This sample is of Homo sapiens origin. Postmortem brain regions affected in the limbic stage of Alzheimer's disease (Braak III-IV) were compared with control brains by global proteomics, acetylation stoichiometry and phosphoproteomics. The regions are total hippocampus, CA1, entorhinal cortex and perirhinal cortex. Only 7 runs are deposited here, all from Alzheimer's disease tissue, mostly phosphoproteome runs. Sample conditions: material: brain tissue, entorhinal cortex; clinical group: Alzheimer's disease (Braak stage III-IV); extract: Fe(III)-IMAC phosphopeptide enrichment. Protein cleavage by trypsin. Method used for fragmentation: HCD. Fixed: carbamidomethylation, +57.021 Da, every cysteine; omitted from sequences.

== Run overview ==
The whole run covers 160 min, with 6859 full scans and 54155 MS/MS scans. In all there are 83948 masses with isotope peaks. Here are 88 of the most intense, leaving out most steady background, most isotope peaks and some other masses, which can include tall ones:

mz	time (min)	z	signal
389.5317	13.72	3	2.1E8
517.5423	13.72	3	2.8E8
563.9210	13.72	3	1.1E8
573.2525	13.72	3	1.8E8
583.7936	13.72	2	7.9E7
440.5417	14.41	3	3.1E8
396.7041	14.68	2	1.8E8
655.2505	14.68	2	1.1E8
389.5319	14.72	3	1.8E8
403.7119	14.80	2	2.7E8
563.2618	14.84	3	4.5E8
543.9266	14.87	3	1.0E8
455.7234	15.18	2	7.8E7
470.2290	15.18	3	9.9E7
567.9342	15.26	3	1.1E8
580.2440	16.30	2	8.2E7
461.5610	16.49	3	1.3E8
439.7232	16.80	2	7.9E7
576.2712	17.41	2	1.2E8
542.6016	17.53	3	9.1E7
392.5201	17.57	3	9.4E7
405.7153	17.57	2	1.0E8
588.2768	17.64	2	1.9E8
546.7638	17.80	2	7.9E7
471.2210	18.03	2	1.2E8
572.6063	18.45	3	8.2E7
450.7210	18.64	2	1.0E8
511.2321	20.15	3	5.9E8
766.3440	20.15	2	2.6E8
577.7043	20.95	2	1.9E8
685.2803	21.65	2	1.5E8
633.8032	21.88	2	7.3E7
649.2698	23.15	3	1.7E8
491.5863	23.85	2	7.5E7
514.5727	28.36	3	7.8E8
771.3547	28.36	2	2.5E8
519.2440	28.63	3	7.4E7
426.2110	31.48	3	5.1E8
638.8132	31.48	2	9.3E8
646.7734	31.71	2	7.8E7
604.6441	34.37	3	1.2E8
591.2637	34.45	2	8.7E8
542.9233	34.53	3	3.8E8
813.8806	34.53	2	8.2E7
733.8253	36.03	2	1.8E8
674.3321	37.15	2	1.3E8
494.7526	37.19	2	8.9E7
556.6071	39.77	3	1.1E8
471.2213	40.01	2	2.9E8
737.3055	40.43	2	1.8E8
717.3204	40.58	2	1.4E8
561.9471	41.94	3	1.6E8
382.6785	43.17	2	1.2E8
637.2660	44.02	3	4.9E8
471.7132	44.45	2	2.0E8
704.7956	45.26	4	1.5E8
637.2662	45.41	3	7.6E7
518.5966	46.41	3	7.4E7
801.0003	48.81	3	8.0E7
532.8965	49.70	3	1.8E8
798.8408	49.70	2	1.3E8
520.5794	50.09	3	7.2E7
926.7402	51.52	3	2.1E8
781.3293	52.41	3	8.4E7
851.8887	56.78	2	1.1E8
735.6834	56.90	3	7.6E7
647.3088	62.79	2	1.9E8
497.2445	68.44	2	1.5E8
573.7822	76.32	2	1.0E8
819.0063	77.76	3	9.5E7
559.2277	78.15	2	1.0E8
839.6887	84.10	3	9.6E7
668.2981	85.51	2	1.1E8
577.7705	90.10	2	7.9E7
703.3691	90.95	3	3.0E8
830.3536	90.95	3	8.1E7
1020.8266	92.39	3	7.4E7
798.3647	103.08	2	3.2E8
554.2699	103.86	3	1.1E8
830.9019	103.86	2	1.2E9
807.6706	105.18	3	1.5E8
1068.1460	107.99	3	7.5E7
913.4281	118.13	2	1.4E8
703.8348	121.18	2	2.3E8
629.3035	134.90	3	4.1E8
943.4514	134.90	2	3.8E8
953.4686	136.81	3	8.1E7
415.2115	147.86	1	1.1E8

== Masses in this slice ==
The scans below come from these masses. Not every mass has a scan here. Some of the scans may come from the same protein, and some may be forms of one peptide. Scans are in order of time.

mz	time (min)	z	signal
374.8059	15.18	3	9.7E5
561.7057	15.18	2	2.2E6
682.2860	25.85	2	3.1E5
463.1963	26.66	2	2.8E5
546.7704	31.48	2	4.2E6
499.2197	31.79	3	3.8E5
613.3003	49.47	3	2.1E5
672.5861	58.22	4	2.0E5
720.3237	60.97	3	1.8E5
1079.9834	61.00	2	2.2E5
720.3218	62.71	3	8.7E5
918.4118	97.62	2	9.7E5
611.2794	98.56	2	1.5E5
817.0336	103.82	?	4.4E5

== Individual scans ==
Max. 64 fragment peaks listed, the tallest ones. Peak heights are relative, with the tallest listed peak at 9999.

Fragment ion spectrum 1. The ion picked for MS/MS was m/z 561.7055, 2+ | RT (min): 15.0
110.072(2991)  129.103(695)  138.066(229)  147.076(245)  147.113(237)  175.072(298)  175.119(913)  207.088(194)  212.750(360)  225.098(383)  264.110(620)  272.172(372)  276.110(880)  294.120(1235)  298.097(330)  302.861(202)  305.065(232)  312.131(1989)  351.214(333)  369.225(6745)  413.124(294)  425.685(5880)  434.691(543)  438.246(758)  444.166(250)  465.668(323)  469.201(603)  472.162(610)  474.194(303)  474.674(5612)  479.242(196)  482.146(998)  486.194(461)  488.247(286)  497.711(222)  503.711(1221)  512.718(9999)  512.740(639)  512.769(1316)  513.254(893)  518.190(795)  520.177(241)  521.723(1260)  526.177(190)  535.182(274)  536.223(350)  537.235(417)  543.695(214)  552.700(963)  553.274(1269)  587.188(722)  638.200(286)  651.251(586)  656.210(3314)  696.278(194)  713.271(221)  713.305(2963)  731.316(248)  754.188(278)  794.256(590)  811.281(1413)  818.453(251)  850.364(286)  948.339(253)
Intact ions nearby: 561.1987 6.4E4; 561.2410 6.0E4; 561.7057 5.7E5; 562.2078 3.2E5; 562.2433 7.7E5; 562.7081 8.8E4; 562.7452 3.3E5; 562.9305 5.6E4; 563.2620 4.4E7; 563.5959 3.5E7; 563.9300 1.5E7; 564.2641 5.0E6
Interpretation: SSHCDS(+79.97)PPR
Estimated confidence: 99%
From: BCL2/adenovirus E1B 19 kDa protein-interacting protein 3 (BNIP3, Q12983)
Peak annotations:
mz,ion
512.72,p-H3PO4++
369.23,y3
425.69,y7-H3PO4++
474.67,y7++
656.21,b6-H3PO4
110.07,imm. H
713.31,y6-H3PO4
312.13,b3
811.28,y6
553.27,y5-H3PO4
294.12,b3-H2O
552.70,p-H2O++
175.12,y1
518.19,y8++
438.25,y4-H3PO4
587.19,b5
472.16,b4
469.20,y8-H3PO4++
794.26,y6-NH3
651.25,y5
225.10,internal SH
272.17,y2
536.22,y4
351.21,y3-H2O
298.10,internal HC
465.67,y7-H2O++
175.07,b2
413.12,internal HCD
850.36,y7-H3PO4
754.19,b6
948.34,y7
444.17,a4
147.08,a2
207.09,internal SH-H2O

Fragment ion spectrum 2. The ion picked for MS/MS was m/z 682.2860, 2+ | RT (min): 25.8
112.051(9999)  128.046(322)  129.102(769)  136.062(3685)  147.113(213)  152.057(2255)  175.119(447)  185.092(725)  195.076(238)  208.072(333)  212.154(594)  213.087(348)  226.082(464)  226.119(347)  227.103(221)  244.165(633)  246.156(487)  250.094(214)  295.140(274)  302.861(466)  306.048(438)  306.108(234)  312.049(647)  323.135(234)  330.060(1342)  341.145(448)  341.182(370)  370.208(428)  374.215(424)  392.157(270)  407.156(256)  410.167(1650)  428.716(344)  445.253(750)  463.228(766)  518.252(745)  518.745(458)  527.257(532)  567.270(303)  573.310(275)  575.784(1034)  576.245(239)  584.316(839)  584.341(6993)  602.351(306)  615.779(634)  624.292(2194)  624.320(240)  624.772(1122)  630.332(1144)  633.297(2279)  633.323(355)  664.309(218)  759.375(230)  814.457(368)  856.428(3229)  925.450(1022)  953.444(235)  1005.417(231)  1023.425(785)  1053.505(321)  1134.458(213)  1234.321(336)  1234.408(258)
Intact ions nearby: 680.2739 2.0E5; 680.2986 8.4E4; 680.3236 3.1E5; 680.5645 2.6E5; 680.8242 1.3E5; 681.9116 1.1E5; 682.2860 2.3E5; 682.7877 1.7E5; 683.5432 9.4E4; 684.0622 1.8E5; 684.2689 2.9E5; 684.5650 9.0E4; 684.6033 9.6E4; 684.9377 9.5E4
Interpretation: DPQS(+79.97)PEGQAQAR
Estimated confidence: 99%
From: Paralemmin-3 (PALM3, A6NDB9)
Peak annotations:
mz,ion
856.43,y8
633.30,p-H3PO4++
410.17,b4-H3PO4
630.33,y6
624.77,y11++
575.78,y11-H3PO4++
925.45,y9-H3PO4
1023.43,y9
463.23,y9-H3PO4++
445.25,y4
185.09,a2
527.26,y10-H3PO4++
246.16,y2
341.15,b3
175.12,y1
374.22,y3
213.09,b2
428.72,y8++
1053.51,y10-H3PO4
573.31,y5
576.25,y10++
195.08,b2-H2O
323.14,b3-H2O
1005.42,y9-H2O
759.38,y7
1134.46,y10-NH3

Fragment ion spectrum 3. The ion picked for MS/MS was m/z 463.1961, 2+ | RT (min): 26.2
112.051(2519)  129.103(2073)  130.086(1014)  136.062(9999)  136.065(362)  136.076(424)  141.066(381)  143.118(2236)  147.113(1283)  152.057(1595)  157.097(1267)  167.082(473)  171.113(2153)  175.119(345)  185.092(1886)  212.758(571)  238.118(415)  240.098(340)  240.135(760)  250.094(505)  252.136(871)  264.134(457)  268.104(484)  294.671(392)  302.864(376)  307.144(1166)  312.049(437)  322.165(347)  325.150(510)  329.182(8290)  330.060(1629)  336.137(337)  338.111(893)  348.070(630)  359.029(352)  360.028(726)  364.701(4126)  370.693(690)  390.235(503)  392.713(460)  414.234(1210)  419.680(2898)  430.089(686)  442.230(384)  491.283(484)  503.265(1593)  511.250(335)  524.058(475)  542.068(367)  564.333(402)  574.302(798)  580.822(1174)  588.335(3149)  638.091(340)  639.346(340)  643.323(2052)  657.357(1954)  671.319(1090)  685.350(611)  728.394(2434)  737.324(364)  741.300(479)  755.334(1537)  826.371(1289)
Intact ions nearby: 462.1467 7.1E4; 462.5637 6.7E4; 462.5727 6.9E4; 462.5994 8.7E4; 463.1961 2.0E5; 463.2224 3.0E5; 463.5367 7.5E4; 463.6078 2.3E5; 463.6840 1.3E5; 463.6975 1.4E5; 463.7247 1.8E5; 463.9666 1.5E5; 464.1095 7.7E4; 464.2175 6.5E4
Interpretation: SPS(+79.97)APVCK
Estimated confidence: 99%
From: Protein FAM117B (FAM117B, Q6P1L5)
Peak annotations:
mz,ion
419.68,y7++
129.10,y1-H2O
643.32,y6-H3PO4
185.09,b2
503.27,y4
147.11,y1
157.10,a2
307.14,y2
130.09,y1-NH3
252.14,y4++
574.30,y5
370.69,y7-H3PO4++
325.15,b4-H3PO4
741.30,y6
167.08,b2-H2O
322.17,y6-H3PO4++

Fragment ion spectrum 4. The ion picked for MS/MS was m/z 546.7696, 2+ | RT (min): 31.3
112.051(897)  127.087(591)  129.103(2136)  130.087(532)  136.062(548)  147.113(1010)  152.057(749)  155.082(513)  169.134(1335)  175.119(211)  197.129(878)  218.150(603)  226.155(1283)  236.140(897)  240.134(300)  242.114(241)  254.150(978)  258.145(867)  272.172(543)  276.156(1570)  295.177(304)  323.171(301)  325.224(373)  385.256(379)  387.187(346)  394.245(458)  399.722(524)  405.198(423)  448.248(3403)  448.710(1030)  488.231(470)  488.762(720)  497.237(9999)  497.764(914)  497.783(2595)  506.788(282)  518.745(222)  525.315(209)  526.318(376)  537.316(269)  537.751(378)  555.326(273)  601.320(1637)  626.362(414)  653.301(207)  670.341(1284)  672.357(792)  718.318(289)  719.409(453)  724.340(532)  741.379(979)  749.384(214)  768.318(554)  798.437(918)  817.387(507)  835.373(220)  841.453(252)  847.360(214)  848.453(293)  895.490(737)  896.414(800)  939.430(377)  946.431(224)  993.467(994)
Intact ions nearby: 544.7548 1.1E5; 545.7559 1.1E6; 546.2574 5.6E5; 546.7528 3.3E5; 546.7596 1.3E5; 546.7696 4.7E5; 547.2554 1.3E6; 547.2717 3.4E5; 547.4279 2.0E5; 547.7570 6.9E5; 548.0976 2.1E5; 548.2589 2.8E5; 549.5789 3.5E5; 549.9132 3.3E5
Interpretation: AQSGPYNVEK
Estimated confidence: 75%
From: Zinc finger protein 287 (ZNF287, Q9HBT7), if the peptide is right
Peak annotations:
mz,ion
129.10,y1-H2O
276.16,y2
147.11,y1
258.15,y2-H2O
130.09,y1-NH3
817.39,b8
718.32,b7
946.43,b9
749.38,y6

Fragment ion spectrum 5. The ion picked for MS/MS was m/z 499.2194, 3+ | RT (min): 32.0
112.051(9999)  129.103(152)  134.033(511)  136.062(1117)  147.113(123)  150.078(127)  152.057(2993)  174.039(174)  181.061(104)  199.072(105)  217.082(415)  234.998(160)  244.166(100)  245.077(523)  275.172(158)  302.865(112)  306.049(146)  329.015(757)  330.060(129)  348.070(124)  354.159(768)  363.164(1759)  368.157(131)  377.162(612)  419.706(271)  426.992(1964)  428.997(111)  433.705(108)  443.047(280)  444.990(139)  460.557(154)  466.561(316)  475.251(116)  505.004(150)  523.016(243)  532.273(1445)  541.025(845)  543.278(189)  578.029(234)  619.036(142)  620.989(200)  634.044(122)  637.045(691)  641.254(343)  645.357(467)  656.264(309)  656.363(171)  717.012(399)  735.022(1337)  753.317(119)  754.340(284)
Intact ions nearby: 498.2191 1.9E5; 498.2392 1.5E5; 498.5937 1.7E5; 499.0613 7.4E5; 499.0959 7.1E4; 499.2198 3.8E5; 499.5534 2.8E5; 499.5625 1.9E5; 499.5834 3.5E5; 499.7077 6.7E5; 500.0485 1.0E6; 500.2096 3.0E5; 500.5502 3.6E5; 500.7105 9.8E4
Interpretation: ERGDES(+79.97)PLGAEGAK
Estimated confidence: 90%
From: Paralemmin-3 (PALM3, A6NDB9)
Peak annotations:
mz,ion
532.27,y6
377.16,b7-H3PO4++
645.36,y7
466.56,p-H3PO4+++
656.26,b6-H3PO4
275.17,y3
129.10,y1-H2O
147.11,y1
753.32,b7-H3PO4
475.25,y5
433.71,b8-H3PO4++

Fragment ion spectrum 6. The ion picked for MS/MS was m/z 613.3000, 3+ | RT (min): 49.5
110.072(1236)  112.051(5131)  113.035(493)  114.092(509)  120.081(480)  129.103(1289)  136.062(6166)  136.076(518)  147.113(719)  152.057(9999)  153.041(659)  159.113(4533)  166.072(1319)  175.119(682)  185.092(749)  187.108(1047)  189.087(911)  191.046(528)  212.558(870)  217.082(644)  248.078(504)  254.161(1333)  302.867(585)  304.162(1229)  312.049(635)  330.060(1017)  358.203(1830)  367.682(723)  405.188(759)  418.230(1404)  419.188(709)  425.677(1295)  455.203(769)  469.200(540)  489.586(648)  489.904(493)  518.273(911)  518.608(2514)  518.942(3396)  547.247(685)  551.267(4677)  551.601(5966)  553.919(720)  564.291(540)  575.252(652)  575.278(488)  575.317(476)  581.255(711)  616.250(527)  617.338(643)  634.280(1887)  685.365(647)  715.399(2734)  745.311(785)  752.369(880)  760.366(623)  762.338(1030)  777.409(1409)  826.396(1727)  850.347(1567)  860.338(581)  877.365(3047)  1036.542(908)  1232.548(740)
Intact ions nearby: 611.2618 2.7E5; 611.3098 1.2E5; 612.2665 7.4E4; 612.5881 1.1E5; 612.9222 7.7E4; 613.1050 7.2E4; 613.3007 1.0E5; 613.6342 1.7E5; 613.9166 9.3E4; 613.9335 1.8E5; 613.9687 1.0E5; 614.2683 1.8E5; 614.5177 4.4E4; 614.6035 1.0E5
Interpretation: SVPSHT(+79.97)LPSHPVTPSSK
Estimated confidence: 70%
Other candidates: SVPS(+79.97)HTLPSHPVTPSSK, 5%
From: Rho guanine nucleotide exchange factor 7 (ARHGEF7, Q14155), if the peptide is right
Peak annotations for the leading candidate:
mz,ion
551.60,y15+++ 13C
551.27,y15+++
159.11,a2
715.40,y7
358.20,y7++
826.40,y15++
777.41,y15-H3PO4++
418.23,y4
129.10,y1-H2O
110.07,imm. H
187.11,b2
1036.54,y10
147.11,y1
685.37,y13-H3PO4++
575.32,y11++

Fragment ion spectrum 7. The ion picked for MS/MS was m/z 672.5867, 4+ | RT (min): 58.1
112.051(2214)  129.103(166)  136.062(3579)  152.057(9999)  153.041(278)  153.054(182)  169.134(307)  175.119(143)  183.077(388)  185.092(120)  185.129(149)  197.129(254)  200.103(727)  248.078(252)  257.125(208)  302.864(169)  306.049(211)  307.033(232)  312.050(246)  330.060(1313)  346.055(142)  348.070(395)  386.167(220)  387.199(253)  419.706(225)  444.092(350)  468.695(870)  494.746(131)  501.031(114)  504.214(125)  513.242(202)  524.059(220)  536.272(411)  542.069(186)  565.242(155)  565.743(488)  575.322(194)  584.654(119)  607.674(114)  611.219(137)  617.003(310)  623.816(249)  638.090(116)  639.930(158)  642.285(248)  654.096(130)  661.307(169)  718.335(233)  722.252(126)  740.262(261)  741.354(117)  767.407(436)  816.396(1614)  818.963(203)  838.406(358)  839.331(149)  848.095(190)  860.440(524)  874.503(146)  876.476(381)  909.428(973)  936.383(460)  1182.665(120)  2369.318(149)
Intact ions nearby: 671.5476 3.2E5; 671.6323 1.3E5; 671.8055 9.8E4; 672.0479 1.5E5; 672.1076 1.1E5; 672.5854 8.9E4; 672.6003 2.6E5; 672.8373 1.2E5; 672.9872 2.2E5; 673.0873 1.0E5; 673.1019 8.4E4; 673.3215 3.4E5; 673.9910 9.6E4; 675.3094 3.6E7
Interpretation: DPTQKPSPHPVKPLSAAPVEGS(+79.97)PDR
Estimated confidence: 90%
From: Rab11 family-interacting protein 5 (RAB11FIP5, Q9BXF6)
Peak annotations:
mz,ion
468.70,y8++
936.38,y8
876.48,b17++
838.41,b24+++
617.00,b18+++
740.26,y6
387.20,y3
642.29,y6-H3PO4
419.71,y8-H3PO4++
257.13,y5-H3PO4++
513.24,y5-H3PO4
839.33,y7
175.12,y1
611.22,y5
494.75,b9++
722.25,y6-H2O
504.21,y9++
185.09,a2
584.65,b17+++
741.35,y7-H3PO4

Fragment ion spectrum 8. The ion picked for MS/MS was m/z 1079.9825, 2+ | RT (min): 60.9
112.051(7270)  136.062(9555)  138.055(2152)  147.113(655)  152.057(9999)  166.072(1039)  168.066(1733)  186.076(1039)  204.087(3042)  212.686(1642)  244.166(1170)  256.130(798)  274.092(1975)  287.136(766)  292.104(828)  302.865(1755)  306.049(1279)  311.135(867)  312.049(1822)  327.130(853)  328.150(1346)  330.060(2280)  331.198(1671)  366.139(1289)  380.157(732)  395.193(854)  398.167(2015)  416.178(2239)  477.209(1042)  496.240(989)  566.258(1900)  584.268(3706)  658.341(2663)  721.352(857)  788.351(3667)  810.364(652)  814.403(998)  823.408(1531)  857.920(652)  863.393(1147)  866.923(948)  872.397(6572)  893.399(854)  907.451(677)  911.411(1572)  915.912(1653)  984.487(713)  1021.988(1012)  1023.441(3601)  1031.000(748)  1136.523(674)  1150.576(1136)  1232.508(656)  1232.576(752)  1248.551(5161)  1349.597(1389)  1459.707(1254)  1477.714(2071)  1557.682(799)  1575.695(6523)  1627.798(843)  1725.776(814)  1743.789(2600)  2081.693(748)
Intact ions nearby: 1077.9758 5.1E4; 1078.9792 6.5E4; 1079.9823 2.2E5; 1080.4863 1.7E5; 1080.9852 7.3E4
Interpretation: EGAASPAPETPQPTS(+79.97)PETSPK
Estimated confidence: 90%
Other candidates: EGAASPAPETPQPT(+79.97)SPETSPK, 10%
From: Coiled-coil domain-containing protein 9 (CCDC9, Q9Y3X0)
Peak annotations for the leading candidate:
mz,ion
872.40,y16++
1575.70,y14
1248.55,y11
584.27,b7
788.35,y14++
1023.44,y9
658.34,y6
1743.79,y16
416.18,b5
1477.71,y14-H3PO4
398.17,b5-H2O
566.26,b7-H2O
331.20,y3
915.91,y17++
911.41,b10
823.41,y16-H3PO4++
1349.60,y12
328.15,internal PET
244.17,y2
863.39,y16-H2O++
1150.58,y11-H3PO4
496.24,internal PAPET
866.92,y17-H3PO4++
311.14,b4-H2O
395.19,internal PAPE
893.40,b10-H2O
1725.78,y16-H2O
1557.68,y14-H2O
256.13,internal ASP
287.14,internal GAAS
1031.00,p-H3PO4++
1136.52,b12
147.11,y1
810.36,b9

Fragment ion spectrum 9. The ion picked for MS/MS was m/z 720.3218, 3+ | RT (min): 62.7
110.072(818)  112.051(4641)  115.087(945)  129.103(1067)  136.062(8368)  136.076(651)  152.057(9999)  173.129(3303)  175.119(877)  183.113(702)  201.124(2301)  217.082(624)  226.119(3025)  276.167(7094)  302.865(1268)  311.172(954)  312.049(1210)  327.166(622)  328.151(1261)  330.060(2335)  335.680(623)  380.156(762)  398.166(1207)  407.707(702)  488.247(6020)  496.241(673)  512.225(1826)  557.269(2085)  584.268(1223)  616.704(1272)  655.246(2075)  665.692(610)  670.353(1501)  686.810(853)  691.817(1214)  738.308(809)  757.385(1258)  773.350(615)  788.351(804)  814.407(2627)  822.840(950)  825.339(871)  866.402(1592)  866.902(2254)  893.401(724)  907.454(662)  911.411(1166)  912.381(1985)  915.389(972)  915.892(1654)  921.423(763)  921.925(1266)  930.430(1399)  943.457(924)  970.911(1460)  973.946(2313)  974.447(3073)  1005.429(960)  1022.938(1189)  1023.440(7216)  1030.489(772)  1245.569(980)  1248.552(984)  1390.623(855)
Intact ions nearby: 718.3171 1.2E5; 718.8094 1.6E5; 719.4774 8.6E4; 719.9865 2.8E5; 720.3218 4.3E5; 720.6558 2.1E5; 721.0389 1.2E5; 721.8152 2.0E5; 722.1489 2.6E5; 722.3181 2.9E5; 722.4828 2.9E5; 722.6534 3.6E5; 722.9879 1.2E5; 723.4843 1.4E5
Interpretation: LSQSVYHGASSEGSLS(+79.97)PDTR with an M+1 precursor
Estimated confidence: 90%
From: Actin-binding protein WASF3 (WASF3, Q9UPY6)
Peak annotations:
mz,ion
1023.44,y19++ 13C
276.17,y2
488.25,y4
173.13,a2
974.45,y19-H3PO4++ 13C
814.41,y8-H3PO4
973.95,y19-H3PO4++
201.12,b2
866.90,y17-H3PO4++ 13C
557.27,y5-H3PO4
655.25,y5
912.38,y8
915.89,y17++ 13C
866.40,y17-H3PO4++
670.35,y6-H3PO4
970.91,y18-NH3++
930.43,y18-H3PO4++
757.39,y7-H3PO4
691.82,y14-H3PO4++
1022.94,y19++
1245.57,y13-H3PO4
915.39,y17++
311.17,b3-H2O
943.46,b9
175.12,y1
1390.62,b14
686.81,b14-H2O++
110.07,imm. H
1030.49,b10
183.11,b2-H2O
407.71,y8-H3PO4++
136.08,imm. Y
217.08,internal SE
335.68,y6-H3PO4++
773.35,y15-H3PO4++

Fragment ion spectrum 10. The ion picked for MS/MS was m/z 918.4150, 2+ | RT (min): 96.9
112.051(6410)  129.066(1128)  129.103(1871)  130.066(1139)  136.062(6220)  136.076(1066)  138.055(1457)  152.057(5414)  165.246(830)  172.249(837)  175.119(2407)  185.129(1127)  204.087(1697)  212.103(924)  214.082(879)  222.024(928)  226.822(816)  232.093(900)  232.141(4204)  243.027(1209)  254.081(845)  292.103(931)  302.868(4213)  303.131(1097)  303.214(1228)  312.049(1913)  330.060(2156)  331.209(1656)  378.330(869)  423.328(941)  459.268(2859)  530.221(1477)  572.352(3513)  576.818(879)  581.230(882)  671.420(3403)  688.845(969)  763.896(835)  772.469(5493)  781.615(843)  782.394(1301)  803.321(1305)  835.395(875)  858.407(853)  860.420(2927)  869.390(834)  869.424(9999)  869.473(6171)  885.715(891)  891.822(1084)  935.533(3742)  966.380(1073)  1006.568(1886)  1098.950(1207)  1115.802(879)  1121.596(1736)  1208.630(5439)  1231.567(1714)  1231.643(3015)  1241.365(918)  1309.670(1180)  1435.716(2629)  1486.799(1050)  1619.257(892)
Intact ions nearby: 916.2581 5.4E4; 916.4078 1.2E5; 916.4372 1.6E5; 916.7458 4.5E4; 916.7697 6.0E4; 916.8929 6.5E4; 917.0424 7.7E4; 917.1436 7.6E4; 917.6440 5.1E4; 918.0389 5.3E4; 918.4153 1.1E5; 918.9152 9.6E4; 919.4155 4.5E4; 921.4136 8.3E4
Interpretation: SSGAGS(+79.97)TSDAYTVIQVGR
Estimated confidence: 98%
From: Rab11 family-interacting protein 5 (RAB11FIP5, Q9BXF6)
Peak annotations:
mz,ion
869.42,p-H3PO4++
772.47,y7
1208.63,y11
232.14,y2
935.53,y8
572.35,y5
671.42,y6
459.27,y4
1435.72,y14-H3PO4
175.12,y1
1006.57,y9
1121.60,y10
331.21,y3
530.22,b7-H3PO4
803.32,b10-H3PO4
782.39,y16-H3PO4++
1309.67,y12
129.07,internal GA
303.13,b4
966.38,b11-H3PO4
136.08,imm. Y
232.09,b3
214.08,b3-H2O

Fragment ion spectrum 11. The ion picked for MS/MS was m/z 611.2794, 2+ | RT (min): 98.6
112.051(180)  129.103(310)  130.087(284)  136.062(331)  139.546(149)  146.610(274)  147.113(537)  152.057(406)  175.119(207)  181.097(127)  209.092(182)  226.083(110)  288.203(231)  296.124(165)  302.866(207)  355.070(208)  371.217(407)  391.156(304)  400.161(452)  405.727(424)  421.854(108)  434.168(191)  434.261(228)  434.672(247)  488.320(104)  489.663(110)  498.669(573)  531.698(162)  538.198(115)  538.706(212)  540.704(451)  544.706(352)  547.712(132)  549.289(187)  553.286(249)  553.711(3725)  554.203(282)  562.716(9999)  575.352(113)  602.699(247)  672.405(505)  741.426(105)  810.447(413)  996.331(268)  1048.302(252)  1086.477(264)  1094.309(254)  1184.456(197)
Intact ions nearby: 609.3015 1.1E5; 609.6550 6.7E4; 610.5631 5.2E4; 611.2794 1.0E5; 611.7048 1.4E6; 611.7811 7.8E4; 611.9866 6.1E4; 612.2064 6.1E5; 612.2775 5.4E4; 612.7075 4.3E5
Interpretation: (-17.03)-QPSSS(+79.97)PSSIIR
Estimated confidence: 90%
From: Protein FAM117B (FAM117B, Q6P1L5)
Peak annotations:
mz,ion
672.41,y6
371.22,y7-H3PO4++
288.20,y2
175.12,y1
209.09,b2
296.12,b3
181.10,a2
575.35,y5
741.43,y7-H3PO4
488.32,y4

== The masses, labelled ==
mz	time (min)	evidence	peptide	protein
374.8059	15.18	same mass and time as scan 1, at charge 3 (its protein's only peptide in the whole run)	SSHCDS(+79.97)PPR	BNIP3 (rests on one peptide)
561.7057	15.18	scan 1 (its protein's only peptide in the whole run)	SSHCDS(+79.97)PPR	BNIP3 (rests on one peptide)
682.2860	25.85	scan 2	DPQS(+79.97)PEGQAQAR	PALM3
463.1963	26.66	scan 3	SPS(+79.97)APVCK	FAM117B
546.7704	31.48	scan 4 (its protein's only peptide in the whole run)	AQSGPYNVEK (uncertain)	ZNF287, if the peptide is right (rests on one peptide)
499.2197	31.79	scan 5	ERGDES(+79.97)PLGAEGAK	PALM3
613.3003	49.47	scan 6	SVPSHT(+79.97)LPSHPVTPSSK (uncertain)	ARHGEF7, if the peptide is right
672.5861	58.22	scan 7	DPTQKPSPHPVKPLSAAPVEGS(+79.97)PDR	RAB11FIP5
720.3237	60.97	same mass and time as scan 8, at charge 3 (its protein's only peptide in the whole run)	EGAASPAPETPQPTS(+79.97)PETSPK (site uncertain)	CCDC9 (rests on one peptide)
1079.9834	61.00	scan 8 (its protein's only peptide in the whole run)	EGAASPAPETPQPTS(+79.97)PETSPK (site uncertain)	CCDC9 (rests on one peptide)
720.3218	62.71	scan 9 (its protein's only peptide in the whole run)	LSQSVYHGASSEGSLS(+79.97)PDTR with an M+1 precursor	WASF3 (rests on one peptide)
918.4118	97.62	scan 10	SSGAGS(+79.97)TSDAYTVIQVGR	RAB11FIP5
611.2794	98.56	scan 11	(-17.03)-QPSSS(+79.97)PSSIIR	FAM117B
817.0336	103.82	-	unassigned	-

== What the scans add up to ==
- Scans 2 and 5: 2 peptides of Paralemmin-3 (PALM3, A6NDB9). These scans cover residues 69-80 and 370-383 of its 673 residues.
- Scans 3 and 11: 2 peptides of Protein FAM117B (FAM117B, Q6P1L5). These scans cover residues 192-199 and 206-216 of its 589 residues.
- Scans 7 and 10: 2 peptides of Rab11 family-interacting protein 5 (RAB11FIP5, Q9BXF6). These scans cover residues 35-52 and 517-541 of its 653 residues.